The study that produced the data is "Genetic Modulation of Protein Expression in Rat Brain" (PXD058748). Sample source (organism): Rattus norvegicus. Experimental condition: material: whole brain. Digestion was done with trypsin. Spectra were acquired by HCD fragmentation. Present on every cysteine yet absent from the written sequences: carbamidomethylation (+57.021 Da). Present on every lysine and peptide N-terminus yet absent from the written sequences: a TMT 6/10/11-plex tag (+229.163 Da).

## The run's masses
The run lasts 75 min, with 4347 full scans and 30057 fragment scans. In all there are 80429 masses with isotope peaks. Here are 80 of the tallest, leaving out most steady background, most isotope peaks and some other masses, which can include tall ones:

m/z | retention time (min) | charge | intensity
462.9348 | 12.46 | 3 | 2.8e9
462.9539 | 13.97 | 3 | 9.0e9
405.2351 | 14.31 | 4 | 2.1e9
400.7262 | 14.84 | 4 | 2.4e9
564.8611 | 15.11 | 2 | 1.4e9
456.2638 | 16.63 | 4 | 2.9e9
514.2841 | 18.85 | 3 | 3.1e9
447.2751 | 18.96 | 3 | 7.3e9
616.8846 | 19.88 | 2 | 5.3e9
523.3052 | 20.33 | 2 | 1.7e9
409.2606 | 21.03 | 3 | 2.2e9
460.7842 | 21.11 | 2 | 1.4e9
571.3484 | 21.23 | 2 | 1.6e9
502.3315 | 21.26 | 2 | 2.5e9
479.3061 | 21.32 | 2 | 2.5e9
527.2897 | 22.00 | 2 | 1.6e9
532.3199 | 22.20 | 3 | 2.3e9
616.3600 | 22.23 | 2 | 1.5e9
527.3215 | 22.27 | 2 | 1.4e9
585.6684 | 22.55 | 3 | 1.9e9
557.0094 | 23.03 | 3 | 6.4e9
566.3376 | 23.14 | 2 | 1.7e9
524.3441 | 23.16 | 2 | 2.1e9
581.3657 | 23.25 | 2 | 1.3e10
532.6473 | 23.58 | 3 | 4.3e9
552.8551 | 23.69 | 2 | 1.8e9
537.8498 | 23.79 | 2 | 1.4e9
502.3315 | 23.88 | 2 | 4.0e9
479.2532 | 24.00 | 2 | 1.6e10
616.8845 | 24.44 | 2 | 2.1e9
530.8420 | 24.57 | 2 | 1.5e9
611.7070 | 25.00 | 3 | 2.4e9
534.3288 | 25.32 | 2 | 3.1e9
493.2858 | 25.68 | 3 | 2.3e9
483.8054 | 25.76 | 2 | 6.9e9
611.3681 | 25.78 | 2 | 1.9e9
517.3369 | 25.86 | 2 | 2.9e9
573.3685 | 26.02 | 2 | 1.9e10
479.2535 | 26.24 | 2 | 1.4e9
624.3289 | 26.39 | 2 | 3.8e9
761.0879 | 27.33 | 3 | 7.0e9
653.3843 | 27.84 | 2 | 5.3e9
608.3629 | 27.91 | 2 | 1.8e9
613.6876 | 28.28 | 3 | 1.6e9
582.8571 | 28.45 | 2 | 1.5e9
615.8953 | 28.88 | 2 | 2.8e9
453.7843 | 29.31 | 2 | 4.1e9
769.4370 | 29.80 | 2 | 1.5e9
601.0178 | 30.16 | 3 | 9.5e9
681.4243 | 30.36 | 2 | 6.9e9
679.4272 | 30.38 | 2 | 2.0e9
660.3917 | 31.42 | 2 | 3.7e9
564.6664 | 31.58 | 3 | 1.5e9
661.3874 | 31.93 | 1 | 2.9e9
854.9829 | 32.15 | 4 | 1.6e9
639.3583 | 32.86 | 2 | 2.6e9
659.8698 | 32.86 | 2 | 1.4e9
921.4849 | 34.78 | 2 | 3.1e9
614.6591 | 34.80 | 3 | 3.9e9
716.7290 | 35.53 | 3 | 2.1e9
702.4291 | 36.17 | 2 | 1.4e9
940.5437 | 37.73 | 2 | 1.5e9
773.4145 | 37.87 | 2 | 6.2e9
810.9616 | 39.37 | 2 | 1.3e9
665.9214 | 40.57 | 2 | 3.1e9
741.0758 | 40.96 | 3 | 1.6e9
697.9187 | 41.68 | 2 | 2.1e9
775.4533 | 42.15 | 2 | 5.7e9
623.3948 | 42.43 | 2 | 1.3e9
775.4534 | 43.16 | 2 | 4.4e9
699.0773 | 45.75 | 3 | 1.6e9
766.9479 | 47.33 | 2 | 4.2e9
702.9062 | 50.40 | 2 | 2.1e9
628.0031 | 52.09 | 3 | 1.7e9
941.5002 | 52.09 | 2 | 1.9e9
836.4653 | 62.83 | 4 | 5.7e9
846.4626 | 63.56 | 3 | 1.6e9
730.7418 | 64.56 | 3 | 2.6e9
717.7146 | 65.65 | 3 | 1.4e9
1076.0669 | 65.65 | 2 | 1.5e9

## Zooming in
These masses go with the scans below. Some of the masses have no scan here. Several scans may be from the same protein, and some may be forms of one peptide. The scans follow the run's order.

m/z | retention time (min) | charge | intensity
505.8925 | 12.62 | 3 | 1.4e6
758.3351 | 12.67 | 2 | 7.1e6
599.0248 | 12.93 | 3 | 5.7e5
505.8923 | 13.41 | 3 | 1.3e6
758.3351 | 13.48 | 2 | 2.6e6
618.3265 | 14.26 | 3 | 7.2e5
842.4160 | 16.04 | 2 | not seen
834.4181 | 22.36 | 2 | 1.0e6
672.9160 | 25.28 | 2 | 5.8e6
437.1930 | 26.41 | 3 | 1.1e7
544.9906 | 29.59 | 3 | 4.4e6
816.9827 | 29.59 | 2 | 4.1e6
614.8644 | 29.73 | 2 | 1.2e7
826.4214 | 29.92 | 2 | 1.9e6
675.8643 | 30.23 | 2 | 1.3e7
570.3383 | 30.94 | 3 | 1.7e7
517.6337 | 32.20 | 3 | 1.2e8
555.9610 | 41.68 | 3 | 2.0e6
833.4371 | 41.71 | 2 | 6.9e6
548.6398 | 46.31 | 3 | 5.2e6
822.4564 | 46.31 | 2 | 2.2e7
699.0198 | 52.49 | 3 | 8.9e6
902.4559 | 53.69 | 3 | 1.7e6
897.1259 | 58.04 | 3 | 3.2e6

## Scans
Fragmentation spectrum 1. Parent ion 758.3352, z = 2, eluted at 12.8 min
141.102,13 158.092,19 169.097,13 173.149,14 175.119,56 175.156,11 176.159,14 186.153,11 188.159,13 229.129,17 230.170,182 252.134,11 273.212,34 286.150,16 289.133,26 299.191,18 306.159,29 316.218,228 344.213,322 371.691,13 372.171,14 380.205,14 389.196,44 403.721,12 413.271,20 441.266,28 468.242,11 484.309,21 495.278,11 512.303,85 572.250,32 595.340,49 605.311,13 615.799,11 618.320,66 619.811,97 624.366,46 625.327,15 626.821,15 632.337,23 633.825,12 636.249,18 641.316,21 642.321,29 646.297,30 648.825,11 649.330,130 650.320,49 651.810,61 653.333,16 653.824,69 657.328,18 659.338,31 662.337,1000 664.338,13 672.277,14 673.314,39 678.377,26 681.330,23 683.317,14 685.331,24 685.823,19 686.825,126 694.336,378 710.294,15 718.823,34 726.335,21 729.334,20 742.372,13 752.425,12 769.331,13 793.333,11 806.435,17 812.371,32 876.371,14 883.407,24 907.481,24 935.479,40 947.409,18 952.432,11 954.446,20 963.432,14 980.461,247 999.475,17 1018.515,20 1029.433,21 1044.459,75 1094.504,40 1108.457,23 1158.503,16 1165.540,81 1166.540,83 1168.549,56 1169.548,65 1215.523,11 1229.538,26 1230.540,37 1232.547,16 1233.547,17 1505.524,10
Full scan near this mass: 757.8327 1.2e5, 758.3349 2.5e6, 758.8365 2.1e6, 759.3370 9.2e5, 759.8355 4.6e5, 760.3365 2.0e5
Fragment matches:
ion	m/z
y1	175.119
y2	306.159
y5	710.294
b1	344.213
b2	441.266
b4	659.338
y1-NH3	158.092
y2-NH3	289.133
y3-CH4SO	389.196
y5-CH4SO	646.297
y6-CH4SO	793.333
y9-CH4SO	1108.457
b5-CH4SO	742.372
b7-CH4SO	999.475
a1	316.218
a2	413.271
prec-CH4SO(2+)	726.335
whole tag	230.170
Putative peptide: NPSMM(ox)QEM(ox)MR - 0.90; or NPSM(ox)MQEM(ox)MR - 0.10
Positional isomers that this scan does not fully resolve.

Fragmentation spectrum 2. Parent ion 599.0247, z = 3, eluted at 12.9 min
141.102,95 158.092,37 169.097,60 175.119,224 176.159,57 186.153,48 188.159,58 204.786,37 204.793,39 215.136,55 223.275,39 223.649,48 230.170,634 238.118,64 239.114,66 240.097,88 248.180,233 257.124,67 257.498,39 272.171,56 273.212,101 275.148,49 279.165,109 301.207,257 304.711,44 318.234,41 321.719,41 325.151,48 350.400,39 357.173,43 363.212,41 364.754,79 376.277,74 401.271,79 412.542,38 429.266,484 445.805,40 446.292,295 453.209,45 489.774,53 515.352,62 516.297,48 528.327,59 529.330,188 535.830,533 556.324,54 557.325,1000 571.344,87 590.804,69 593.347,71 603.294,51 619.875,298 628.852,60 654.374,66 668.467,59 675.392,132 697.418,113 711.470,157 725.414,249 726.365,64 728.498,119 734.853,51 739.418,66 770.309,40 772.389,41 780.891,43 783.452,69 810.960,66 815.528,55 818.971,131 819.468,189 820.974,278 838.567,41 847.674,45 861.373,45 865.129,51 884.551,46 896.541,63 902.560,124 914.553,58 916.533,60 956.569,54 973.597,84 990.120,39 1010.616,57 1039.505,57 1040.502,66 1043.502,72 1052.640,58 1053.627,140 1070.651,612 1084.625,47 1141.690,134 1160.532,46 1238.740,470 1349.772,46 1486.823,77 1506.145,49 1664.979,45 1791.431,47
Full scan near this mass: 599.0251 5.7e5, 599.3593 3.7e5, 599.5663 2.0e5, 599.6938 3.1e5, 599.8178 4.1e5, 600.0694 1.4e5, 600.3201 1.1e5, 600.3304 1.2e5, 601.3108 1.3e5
Fragment matches:
ion	m/z
y1	175.119
y4	728.498
y4(2+)	364.754
y5	815.528
y6	902.560
y7	973.597
y8	1070.651
y8(2+)	535.830
y9	1141.690
y9(2+)	571.344
y10	1238.740
y10(2+)	619.875
b1	301.207
b2	429.266
b3	557.325
b4	654.374
b5	725.414
y1-NH3	158.092
y2-NH3	515.352
y4-NH3	711.470
y6-H2O	884.551
y7-NH3	956.569
y8-H2O	1052.640
y8-NH3	1053.627
y11-NH3	1349.772
y11-NH3(2+)	675.392
y12-NH3(2+)	739.418
a1	273.212
a2	401.271
a3	529.330
a5	697.418
prec-NH3(3+)	593.347
int. PA-CO	141.102
int. PA	169.097
int. QQ	257.124
whole tag	230.170
Putative peptide: AQQPAPASSPVKR - 0.99

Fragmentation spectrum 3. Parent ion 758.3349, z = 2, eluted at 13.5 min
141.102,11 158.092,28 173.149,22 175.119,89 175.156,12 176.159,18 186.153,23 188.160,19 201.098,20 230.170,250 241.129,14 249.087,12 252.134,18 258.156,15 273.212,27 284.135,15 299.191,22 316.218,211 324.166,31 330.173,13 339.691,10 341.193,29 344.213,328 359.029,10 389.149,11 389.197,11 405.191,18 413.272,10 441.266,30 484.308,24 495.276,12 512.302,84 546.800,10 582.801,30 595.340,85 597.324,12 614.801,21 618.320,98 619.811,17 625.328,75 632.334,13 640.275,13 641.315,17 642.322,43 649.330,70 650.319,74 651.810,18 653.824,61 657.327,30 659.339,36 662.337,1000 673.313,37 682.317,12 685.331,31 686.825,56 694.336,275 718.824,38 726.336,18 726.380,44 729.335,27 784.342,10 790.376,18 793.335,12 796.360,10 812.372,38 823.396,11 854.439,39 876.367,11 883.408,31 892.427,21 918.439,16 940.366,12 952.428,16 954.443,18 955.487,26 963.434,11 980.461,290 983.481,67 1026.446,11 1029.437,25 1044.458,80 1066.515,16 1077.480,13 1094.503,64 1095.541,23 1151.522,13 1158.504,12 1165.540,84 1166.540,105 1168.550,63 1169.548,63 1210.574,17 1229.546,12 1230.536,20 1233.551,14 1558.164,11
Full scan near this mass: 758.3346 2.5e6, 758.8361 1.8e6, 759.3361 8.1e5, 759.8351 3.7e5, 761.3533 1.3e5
Same precursor as scan 1. A modification may sit on another residue here, which would move the fragments between the two sites. Recurring here: scan 1's b1, b2, b4 and y1.
Fragment matches:
ion	m/z
y1	175.119
b1	344.213
b2	441.266
b4	659.339
b5	790.376
b6	918.439
y1-NH3	158.092
y2-CH4SO	258.156
y3-CH4SO	405.191
y6-CH4SO	793.335
a1	316.218
a2	413.272
prec-CH4SO(2+)	726.336
whole tag	230.170
Putative peptide: NPSMMQEM(ox)M(ox)R - 0.95

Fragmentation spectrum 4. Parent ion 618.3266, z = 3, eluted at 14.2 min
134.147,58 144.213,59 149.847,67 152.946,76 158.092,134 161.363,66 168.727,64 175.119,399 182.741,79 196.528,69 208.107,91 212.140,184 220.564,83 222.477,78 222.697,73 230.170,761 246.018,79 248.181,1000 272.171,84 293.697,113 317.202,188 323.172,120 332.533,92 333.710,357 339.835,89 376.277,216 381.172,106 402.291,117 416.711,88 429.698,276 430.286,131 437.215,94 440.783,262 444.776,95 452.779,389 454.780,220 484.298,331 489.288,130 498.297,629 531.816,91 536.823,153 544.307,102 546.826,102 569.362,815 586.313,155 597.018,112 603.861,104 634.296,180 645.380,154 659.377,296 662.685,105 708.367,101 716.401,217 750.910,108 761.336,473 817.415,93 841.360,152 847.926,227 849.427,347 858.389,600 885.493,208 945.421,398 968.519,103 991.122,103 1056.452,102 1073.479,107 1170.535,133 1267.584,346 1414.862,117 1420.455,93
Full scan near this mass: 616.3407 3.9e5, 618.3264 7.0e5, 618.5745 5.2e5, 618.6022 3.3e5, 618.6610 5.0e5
Fragment matches:
ion	m/z
y1	175.119
y6	761.336
y6(2+)	381.172
y7	858.389
y7(2+)	429.698
y8	945.421
y9	1073.479
y10	1170.535
y11	1267.584
y11(2+)	634.296
b1	317.202
b2	430.286
b3(2+)	293.697
b6(2+)	454.780
b7(2+)	498.297
b8(2+)	546.826
b10(2+)	659.377
b11(2+)	716.401
y1-NH3	158.092
y7-NH3	841.360
y9-NH3	1056.452
b3-NH3	569.362
b4-NH3(2+)	333.710
b7-H2O(2+)	489.288
a2	402.291
int. PPQ	323.172
int. PPQN	437.215
whole tag	230.170
Putative peptide: SIRPPQSPPQNCSR - 0.99

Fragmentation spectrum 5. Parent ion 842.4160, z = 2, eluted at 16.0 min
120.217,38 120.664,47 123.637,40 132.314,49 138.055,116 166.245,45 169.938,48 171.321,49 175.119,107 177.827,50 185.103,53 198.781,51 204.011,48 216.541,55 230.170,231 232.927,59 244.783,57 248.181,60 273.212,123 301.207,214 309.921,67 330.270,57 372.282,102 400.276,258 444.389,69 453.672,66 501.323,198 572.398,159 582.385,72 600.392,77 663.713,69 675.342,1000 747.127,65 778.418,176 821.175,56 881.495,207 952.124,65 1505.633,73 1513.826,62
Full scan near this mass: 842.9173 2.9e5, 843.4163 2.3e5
Fragment matches:
ion	m/z
y1	175.119
y6	675.342
b1	301.207
b2	400.276
b3	501.323
b4	600.392
b4-H2O	582.385
a1	273.212
a2	372.282
a4	572.398
whole tag	230.170
Putative peptide: AVTVM(ox)M(ox)DPSSTQR - 0.99

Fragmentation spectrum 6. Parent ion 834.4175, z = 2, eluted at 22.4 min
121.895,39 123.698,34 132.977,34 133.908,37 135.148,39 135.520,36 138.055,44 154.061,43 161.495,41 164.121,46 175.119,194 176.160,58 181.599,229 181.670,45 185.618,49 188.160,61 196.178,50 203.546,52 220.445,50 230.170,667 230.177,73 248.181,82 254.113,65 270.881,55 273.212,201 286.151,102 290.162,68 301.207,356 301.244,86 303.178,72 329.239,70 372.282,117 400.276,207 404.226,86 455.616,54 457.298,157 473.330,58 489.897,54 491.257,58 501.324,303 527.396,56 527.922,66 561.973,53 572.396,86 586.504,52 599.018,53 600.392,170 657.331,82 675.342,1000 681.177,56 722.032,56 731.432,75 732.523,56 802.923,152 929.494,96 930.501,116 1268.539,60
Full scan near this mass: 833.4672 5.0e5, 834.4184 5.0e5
Relative to scan 5, this peptide measures about 16.00 Da lighter. Shared peaks include scan 5's b1, b2, b3, b4, y1 and y6.
Fragment matches:
ion	m/z
y1	175.119
y2	303.178
y3	404.226
y4	491.257
y6	675.342
b1	301.207
b2	400.276
b3	501.324
b4	600.392
b5	731.432
y2-NH3	286.151
y6-H2O	657.331
b7-CH4SO	929.494
a1	273.212
a2	372.282
a3	473.330
a4	572.396
whole tag	230.170
Putative peptide: AVTVMM(ox)DPSSTQR - 0.95

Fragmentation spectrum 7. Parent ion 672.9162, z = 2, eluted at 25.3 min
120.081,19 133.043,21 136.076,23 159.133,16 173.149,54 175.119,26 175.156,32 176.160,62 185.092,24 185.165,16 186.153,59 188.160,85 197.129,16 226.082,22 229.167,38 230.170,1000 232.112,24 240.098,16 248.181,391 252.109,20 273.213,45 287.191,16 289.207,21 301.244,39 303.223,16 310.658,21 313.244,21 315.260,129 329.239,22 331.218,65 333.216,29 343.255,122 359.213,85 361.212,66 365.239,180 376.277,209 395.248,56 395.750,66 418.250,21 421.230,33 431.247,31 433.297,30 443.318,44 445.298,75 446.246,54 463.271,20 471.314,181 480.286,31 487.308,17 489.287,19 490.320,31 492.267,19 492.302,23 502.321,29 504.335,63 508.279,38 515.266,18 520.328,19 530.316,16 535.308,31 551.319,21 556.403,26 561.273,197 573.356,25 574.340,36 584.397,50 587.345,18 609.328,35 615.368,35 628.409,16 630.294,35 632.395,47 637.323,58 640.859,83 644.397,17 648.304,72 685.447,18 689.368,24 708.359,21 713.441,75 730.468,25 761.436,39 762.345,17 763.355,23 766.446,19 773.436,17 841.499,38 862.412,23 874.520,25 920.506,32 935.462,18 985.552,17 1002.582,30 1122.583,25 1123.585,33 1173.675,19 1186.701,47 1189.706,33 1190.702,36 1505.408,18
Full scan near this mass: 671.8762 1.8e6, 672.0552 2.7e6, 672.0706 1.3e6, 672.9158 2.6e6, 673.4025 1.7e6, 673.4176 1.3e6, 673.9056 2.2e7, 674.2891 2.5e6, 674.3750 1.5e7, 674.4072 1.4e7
Fragment matches:
ion	m/z
y1	376.277
y2	504.335
y3	632.395
y4	761.436
y5	874.520
y6	1002.582
b1	343.255
b2	471.314
b3	584.397
b4	713.441
b5	841.499
y2-NH3	487.308
y3-NH3	615.368
y6-NH3	985.552
a1	315.260
a2	443.318
a3	556.403
a4	685.447
whole tag	230.170
Putative peptide: LQLEQQK - 0.99

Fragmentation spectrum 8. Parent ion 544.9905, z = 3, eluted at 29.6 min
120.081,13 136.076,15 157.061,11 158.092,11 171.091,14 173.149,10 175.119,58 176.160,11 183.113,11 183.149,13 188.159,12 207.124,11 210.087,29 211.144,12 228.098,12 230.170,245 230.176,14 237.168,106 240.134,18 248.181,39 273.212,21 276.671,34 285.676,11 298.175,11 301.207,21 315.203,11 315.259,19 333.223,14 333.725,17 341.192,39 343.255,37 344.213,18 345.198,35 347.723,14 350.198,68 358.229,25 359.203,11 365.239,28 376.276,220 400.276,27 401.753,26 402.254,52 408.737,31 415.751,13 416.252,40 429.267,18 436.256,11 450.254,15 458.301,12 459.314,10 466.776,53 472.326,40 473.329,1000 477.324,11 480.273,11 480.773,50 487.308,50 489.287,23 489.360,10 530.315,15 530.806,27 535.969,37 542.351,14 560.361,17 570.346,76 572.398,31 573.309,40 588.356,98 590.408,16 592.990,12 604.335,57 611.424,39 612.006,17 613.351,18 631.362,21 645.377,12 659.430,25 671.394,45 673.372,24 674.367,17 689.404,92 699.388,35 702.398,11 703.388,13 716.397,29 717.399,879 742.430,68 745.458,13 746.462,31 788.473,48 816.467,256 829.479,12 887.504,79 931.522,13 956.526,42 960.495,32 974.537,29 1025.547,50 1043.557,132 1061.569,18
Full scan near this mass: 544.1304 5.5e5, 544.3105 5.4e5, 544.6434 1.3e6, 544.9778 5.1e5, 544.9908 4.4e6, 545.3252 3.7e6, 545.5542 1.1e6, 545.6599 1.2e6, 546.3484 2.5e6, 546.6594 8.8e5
Fragment matches:
ion	m/z
y1	376.276
y2	473.329
y2(2+)	237.168
y3	572.398
y4	659.430
y5	746.462
b1	343.255
b2	400.276
b3	487.308
b4	588.356
b5	717.399
b6	816.467
b7	887.504
b8	974.537
b9	1061.569
b4-H2O	570.346
b5-H2O	699.388
b8-H2O	956.526
b9-H2O	1043.557
a1	315.259
a3	459.314
a4	560.361
a5	689.404
a6	788.473
whole tag	230.170
Putative peptide: LGSTEVASSVPK - 0.99

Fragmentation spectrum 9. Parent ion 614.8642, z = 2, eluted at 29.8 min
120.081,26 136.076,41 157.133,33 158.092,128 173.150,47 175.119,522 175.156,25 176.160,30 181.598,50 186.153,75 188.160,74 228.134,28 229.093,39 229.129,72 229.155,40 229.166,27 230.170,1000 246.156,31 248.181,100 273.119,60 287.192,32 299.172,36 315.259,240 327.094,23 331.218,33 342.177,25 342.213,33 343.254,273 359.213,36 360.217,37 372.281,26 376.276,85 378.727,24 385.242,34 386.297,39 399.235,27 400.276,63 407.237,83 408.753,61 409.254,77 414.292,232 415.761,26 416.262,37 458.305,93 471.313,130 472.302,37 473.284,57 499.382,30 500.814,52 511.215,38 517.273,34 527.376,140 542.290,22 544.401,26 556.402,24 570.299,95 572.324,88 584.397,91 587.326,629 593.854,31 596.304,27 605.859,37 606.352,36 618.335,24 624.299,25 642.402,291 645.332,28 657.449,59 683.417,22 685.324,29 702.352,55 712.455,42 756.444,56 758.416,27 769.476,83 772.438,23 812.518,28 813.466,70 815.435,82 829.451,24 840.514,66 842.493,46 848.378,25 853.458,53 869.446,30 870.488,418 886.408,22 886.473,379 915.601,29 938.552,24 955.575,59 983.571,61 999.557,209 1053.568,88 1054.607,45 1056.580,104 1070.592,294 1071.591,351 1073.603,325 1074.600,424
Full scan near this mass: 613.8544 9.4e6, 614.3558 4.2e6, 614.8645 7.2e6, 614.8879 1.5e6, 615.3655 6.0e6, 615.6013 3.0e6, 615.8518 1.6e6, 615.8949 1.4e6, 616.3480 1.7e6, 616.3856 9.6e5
Fragment matches:
ion	m/z
y1	175.119
y2	246.156
y4	416.262
y5	473.284
y6	587.326
y7	702.352
y8	815.435
y9	886.473
b1	343.254
b2	414.292
b3	527.376
b4	642.402
b5	756.444
b6	813.466
b7	870.488
b8	983.571
b9	1054.607
y1-NH3	158.092
y2-NH3	229.129
y3-NH3	342.213
y4-NH3	399.235
y6-NH3	570.299
y7-NH3	685.324
y9-NH3	869.446
b7-NH3	853.458
a1	315.259
a2	386.297
a3	499.382
a7	842.493
a8	955.575
prec-H2O(2+)	605.859
prec-NH3(2+)	606.352
int. GGL	228.134
int. NGG	229.093
int. GGLA	299.172
int. NGGL	342.177
whole tag	230.170
Putative peptide: LALDNGGLAR - 0.99

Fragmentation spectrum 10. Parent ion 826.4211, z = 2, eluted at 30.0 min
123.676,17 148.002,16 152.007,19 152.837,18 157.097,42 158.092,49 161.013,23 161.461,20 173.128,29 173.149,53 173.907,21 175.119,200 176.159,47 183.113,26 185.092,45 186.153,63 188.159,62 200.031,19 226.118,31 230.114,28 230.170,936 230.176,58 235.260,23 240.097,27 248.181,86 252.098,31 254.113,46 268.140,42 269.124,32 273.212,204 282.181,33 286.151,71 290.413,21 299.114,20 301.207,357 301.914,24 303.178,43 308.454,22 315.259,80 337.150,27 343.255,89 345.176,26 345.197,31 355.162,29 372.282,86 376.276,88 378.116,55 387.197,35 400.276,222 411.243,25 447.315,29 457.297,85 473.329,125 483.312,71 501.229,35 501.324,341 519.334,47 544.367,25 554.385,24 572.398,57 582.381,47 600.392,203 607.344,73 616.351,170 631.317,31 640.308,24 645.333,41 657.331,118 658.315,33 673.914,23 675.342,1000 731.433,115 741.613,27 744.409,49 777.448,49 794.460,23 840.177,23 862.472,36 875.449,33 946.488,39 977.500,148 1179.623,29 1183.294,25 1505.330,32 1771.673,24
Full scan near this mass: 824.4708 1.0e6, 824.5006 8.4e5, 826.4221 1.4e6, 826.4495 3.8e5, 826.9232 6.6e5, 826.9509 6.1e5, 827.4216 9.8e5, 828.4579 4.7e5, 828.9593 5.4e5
Relative to scan 6, the neutral mass is about 15.99 Da lighter. Shared peaks include scan 6's b1, b2, b3, b4, b5, y1, y2 and y6.
Fragment matches:
ion	m/z
y1	175.119
y2	303.178
y6	675.342
b1	301.207
b2	400.276
b3	501.324
b4	600.392
b5	731.433
b6	862.472
b7	977.500
y1-NH3	158.092
y2-NH3	286.151
y3-NH3	387.197
y6-H2O	657.331
y6-NH3	658.315
b3-H2O	483.312
b4-H2O	582.381
a1	273.212
a2	372.282
a3	473.329
a4	572.398
int. PS-CO	157.097
int. PS	185.092
int. TQ	230.114
int. MMD	378.116
int. PSSTQ	501.229
whole tag	230.170
Putative peptide: AVTVMMDPSSTQR - 0.99

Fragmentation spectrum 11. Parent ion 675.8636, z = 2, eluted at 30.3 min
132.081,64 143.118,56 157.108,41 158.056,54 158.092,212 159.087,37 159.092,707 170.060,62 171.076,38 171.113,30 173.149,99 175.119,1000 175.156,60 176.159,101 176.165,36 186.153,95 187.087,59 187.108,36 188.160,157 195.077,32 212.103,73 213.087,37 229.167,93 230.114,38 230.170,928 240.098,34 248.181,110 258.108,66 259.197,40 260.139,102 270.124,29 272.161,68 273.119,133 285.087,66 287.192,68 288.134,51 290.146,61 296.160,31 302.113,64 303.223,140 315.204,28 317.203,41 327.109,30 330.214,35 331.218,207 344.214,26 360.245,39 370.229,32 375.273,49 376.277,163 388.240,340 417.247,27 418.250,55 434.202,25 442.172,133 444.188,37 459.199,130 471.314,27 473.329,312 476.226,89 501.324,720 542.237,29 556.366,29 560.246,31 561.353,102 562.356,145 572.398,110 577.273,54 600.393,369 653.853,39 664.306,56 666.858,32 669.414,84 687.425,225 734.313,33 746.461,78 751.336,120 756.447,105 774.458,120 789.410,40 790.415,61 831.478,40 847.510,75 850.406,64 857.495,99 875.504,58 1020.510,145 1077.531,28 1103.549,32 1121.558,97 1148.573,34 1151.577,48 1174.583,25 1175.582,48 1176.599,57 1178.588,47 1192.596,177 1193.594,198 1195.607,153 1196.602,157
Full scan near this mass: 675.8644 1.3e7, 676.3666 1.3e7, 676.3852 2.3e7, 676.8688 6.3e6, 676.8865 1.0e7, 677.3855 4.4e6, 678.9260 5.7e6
Fragment matches:
ion	m/z
y1	175.119
y2	290.146
y3	476.226
y4	577.273
y5	664.306
y6	751.336
y7	850.406
y9	1020.510
b1	331.218
b2	388.240
b3	501.324
b4	600.393
b5	687.425
b6	774.458
b7	875.504
y1-H2O	157.108
y1-NH3	158.092
y2-NH3	273.119
y3-NH3	459.199
y4-NH3	560.246
y6-NH3	734.313
b2-H2O	370.229
b5-H2O	669.414
b6-H2O	756.447
b7-H2O	857.495
a1	303.223
a2	360.245
a3	473.329
a4	572.398
a6	746.461
a7	847.510
prec-H2O(2+)	666.858
int. GL-CO	143.118
int. GL	171.113
int. VS	187.108
int. TW-CO	260.139
int. TW-H2O	270.124
int. TW	288.134
int. WD	302.113
imm(W)	159.092
whole tag	230.170
Putative peptide: TGLVSSTWDR - 0.99

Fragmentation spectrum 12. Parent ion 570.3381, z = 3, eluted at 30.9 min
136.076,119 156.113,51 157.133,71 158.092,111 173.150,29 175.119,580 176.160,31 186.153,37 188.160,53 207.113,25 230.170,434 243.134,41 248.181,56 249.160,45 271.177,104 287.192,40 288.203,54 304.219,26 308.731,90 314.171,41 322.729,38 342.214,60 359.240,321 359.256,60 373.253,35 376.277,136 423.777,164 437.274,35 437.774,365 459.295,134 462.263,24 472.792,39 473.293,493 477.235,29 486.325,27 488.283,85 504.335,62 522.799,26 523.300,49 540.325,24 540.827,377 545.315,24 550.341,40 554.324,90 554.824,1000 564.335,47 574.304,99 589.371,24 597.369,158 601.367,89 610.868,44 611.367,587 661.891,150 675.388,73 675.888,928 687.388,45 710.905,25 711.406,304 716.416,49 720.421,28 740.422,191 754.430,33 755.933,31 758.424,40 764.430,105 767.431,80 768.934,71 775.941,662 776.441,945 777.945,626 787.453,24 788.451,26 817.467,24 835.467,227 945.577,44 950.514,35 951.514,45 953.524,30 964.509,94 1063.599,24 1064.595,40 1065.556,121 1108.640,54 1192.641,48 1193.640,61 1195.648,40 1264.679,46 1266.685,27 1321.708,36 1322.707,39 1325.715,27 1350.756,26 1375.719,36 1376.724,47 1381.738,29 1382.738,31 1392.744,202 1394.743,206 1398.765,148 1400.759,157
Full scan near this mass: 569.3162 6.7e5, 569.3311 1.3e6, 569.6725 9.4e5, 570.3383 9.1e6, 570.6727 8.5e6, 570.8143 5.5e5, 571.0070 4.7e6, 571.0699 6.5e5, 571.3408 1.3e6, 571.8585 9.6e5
Fragment matches:
ion	m/z
y1	175.119
y2	288.203
y3	359.240
y4	488.283
y5	601.367
y6	764.430
y7	835.467
y8	964.509
y9	1065.556
b1	287.192
b2(2+)	322.729
b3(2+)	373.253
b4(2+)	437.774
b5	945.577
b5(2+)	473.293
b6	1108.640
b6(2+)	554.824
b7(2+)	611.367
b8	1350.756
b8(2+)	675.888
b9(2+)	711.406
y1-NH3	158.092
y2-NH3	271.177
y3-NH3	342.214
prec-H2O(3+)	564.335
int. LE	243.134
int. LEA	314.171
int. EAYL	477.235
imm(Y)	136.076
whole tag	230.170
Putative peptide: GKTEAYLEAIR - 0.99

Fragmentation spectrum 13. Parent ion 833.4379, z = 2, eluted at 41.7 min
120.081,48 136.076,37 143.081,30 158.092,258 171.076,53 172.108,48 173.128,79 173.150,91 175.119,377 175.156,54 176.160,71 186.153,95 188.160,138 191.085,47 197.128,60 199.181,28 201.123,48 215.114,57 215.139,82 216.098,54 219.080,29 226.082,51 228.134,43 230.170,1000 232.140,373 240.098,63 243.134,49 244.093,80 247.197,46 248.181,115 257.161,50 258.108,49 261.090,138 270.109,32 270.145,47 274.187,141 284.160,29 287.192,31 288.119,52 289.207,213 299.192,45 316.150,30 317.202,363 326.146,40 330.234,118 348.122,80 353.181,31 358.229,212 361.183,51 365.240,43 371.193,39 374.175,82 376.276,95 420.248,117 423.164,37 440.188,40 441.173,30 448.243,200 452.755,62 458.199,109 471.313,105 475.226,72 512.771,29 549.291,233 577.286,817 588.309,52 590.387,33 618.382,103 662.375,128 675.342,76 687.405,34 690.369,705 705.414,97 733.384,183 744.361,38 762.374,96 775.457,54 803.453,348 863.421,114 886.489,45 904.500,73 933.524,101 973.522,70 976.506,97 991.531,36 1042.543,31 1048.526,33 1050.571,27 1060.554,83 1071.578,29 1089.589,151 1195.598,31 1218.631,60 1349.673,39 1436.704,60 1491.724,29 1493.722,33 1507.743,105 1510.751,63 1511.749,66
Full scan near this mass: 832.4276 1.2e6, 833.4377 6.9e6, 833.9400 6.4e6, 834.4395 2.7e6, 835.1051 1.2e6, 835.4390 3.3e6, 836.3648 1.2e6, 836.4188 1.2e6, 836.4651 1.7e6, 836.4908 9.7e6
Fragment matches:
ion	m/z
y1	175.119
y2	232.140
y3	361.183
y4	475.226
y5	588.309
y6	675.342
y7	762.374
y8	863.421
y9	976.506
y10	1089.589
y11	1218.631
y12	1349.673
b1	317.202
b2	448.243
b3	577.286
b4	690.369
b5	803.453
b6	904.500
b7	991.531
y1-NH3	158.092
y2-NH3	215.114
y4-NH3	458.199
y7-H2O	744.361
y10-H2O	1071.578
b6-H2O	886.489
b7-H2O	973.522
b8-H2O	1060.554
a1	289.207
a2	420.248
a3	549.291
a4	662.375
a5	775.457
int. SL-CO	173.128
int. LT-H2O	197.128
int. SL	201.123
int. LT	215.139
int. NE-CO	216.098
int. NE-H2O	226.082
int. LN	228.134
int. EL	243.134
int. NE	244.093
int. ME	261.090
int. MEL	374.175
whole tag	230.170
Putative peptide: SMELLTSSLNEGR - 0.99

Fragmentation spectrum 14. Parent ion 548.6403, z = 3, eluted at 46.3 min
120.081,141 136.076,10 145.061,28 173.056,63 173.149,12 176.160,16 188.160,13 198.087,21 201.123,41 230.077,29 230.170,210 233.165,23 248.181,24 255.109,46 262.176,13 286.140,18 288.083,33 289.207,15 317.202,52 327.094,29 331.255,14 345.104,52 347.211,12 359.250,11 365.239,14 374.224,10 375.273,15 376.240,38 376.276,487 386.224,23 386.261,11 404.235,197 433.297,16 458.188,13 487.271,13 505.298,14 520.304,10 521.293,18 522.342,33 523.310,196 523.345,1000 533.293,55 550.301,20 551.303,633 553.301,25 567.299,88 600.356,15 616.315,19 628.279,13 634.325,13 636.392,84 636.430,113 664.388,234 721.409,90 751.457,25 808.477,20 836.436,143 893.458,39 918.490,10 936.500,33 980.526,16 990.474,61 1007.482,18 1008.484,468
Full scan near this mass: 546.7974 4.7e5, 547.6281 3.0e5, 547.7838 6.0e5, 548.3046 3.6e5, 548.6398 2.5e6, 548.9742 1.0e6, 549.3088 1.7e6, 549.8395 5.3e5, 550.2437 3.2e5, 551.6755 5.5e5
Fragment matches:
ion	m/z
y1	376.276
y2	523.345
y2(2+)	262.176
y3	636.430
y4	751.457
y5	808.477
y7	980.526
b1	317.202
b2	404.235
b3	551.303
b4	664.388
b5	721.409
b6	836.436
b7	893.458
b8	1008.484
y1-NH3	359.250
b2-H2O	386.224
b3-H2O	533.293
b8-H2O	990.474
a1	289.207
a2	376.240
a3	523.310
a4	636.392
int. GD-CO	145.061
int. GD	173.056
int. GDG	230.077
int. IGD	286.140
int. DGD	288.083
int. GDGD	345.104
imm(F)	120.081
whole tag	230.170
Putative peptide: SSFIGDGDIFK - 0.99

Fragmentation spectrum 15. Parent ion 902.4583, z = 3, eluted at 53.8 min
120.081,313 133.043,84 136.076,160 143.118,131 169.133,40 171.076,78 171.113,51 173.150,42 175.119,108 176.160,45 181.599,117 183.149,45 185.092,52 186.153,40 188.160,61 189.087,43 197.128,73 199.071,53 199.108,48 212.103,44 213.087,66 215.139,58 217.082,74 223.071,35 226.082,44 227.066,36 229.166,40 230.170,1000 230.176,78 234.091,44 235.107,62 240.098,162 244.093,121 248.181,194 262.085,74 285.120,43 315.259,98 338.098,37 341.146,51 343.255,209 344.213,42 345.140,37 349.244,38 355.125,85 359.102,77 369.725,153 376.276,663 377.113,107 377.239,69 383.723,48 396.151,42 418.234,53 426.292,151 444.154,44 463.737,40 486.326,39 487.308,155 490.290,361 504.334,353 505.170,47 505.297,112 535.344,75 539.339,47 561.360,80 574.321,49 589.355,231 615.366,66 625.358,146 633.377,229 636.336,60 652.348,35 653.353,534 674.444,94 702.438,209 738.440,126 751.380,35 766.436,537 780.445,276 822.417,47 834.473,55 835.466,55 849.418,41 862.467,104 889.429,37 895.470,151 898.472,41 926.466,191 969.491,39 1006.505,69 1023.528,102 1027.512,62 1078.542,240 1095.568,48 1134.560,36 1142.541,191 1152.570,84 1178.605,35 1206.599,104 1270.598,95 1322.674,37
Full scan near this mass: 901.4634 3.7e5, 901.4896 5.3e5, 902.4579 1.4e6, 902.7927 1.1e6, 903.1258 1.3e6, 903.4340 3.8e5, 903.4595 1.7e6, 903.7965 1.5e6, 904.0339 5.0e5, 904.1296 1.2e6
Fragment matches:
ion	m/z
y1	376.276
y2	504.334
y3	633.377
y4	780.445
y5	895.470
y6	1023.528
y7	1152.570
y9	1322.674
b1	343.255
b2	490.290
b3	653.353
b4	766.436
b5	926.466
b6	1027.512
b7	1142.541
b8	1270.598
y2-H2O	486.326
y2-NH3	487.308
y3-H2O	615.366
y6-NH3	1006.505
y7-H2O	1134.560
b2-CH4SO	426.292
b3-CH4SO	589.355
b4-CH4SO	702.438
b5-CH4SO	862.467
b7-CH4SO	1078.542
b8-CH4SO	1206.599
a1	315.259
a3	625.358
a4	738.440
a5	898.472
int. LG-CO	143.118
int. LG	171.113
int. TD-CO	189.087
int. TD-H2O	199.071
int. TD	217.082
int. CT-CO	234.091
int. DQ	244.093
int. CT	262.085
int. TDQ	345.140
int. CTD-H2O	359.102
int. CTD	377.113
int. CTDQ	505.170
imm(F)	120.081
imm(C(cam))	133.043
imm(Y)	136.076
whole tag	230.170
Putative peptide: LM(ox)YICTDQLGLEQDFEQK - 0.99

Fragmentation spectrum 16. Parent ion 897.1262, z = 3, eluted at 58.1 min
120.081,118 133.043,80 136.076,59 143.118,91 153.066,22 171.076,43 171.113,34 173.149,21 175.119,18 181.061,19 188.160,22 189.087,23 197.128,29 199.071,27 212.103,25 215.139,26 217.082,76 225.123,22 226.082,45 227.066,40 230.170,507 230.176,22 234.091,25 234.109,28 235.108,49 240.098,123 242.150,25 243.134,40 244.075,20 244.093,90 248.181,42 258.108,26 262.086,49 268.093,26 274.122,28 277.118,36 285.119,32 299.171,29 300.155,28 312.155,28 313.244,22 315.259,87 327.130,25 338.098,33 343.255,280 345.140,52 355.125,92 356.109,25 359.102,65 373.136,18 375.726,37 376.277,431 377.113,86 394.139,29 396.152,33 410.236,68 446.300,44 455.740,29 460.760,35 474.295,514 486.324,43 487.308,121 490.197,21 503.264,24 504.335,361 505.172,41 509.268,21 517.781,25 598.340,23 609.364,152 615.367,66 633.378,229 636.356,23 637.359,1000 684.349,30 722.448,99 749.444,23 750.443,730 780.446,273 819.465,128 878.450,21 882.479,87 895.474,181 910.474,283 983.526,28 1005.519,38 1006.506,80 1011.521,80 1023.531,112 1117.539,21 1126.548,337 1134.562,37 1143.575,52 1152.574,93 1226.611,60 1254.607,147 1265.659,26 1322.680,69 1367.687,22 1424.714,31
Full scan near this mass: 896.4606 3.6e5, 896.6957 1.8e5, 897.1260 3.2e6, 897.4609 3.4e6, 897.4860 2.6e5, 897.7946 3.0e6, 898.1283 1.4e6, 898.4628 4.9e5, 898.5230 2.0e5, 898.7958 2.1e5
Against scan 15, the neutral mass is about 16.00 Da lighter. Shared peaks include that scan's y1, y2, y3, y4, y5, y6, y7 and y9. Moved by the same mass: that scan's b2 to 474.295, b3 to 637.359, b4 to 750.443, b5 to 910.474, b6 to 1011.521.
Fragment matches:
ion	m/z
y1	376.277
y2	504.335
y3	633.378
y4	780.446
y5	895.474
y6	1023.531
y7	1152.574
y8	1265.659
y9	1322.680
b1	343.255
b2	474.295
b3	637.359
b4	750.443
b5	910.474
b6	1011.521
b7	1126.548
b8	1254.607
b9	1367.687
b10	1424.714
y2-H2O	486.324
y2-NH3	487.308
y3-H2O	615.367
y5-NH3	878.450
y6-H2O	1005.519
y6-NH3	1006.506
y6-H2O(2+)	503.264
y7-H2O	1134.562
a1	315.259
a2	446.300
a3	609.364
a4	722.448
a5	882.479
a6	983.526
a8	1226.611
int. LG-CO	143.118
int. LG	171.113
int. TD-CO	189.087
int. TD-H2O	199.071
int. LE-CO	215.139
int. TD	217.082
int. LE-H2O	225.123
int. CT-CO	234.091
int. EQ-H2O	240.098
int. QL	242.150
int. LE	243.134
int. CT-H2O	244.075
int. DQ	244.093
int. EQ	258.108
int. CT	262.086
int. IC	274.122
int. FE	277.118
int. QLG	299.171
int. GLE	300.155
int. TDQ-H2O	327.130
int. TDQ	345.140
int. EQD-H2O	355.125
int. CTD-H2O	359.102
int. EQD	373.136
int. CTD	377.113
int. ICTD	490.197
int. CTDQ	505.172
imm(F)	120.081
imm(C(cam))	133.043
imm(Y)	136.076
whole tag	230.170
Putative peptide: LMYICTDQLGLEQDFEQK - 0.99

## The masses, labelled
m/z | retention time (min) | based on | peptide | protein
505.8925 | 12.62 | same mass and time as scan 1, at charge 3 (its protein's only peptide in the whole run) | NPSMM(ox)QEM(ox)MR (site uncertain) | Ubqln3 (rests on one peptide)
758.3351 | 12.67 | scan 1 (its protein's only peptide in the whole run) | NPSMM(ox)QEM(ox)MR (site uncertain) | Ubqln3 (rests on one peptide)
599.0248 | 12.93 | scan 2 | AQQPAPASSPVKR | Mrtfa
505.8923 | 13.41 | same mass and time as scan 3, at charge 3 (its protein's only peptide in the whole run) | NPSMMQEM(ox)M(ox)R | Ubqln3 (rests on one peptide)
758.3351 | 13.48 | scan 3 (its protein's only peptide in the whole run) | NPSMMQEM(ox)M(ox)R | Ubqln3 (rests on one peptide)
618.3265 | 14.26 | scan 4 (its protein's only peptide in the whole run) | SIRPPQSPPQNCSR | Rab40c (rests on one peptide)
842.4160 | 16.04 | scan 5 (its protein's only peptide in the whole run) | AVTVM(ox)M(ox)DPSSTQR | Xpo5 (rests on one peptide)
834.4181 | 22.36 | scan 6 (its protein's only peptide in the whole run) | AVTVMM(ox)DPSSTQR | Xpo5 (rests on one peptide)
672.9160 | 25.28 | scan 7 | LQLEQQK | Mrtfa
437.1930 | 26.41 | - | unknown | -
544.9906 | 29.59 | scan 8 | LGSTEVASSVPK | Ythdf2
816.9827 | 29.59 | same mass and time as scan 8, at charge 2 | LGSTEVASSVPK | Ythdf2
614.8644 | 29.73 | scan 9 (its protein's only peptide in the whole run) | LALDNGGLAR | Itih4 (rests on one peptide)
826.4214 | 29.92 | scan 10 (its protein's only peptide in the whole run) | AVTVMMDPSSTQR | Xpo5 (rests on one peptide)
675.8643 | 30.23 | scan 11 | TGLVSSTWDR | Appl1
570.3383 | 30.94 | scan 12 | GKTEAYLEAIR | Scg3
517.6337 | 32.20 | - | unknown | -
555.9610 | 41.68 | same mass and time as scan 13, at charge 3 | SMELLTSSLNEGR | Efl1
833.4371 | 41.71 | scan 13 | SMELLTSSLNEGR | Efl1
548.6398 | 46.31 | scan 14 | SSFIGDGDIFK | Adgrb1
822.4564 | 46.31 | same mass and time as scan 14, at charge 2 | SSFIGDGDIFK | Adgrb1
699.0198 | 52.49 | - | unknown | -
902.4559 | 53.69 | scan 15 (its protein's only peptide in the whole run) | LM(ox)YICTDQLGLEQDFEQK | Arhgap5 (rests on one peptide)
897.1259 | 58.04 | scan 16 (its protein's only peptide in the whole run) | LMYICTDQLGLEQDFEQK | Arhgap5 (rests on one peptide)

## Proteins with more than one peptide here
- Scans 2 and 7: 2 peptides of Myocardin related transcription factor A (Mrtfa, A0A0G2JXC5). These scans cover residues 665-671 and 673-685 of its 1038 residues.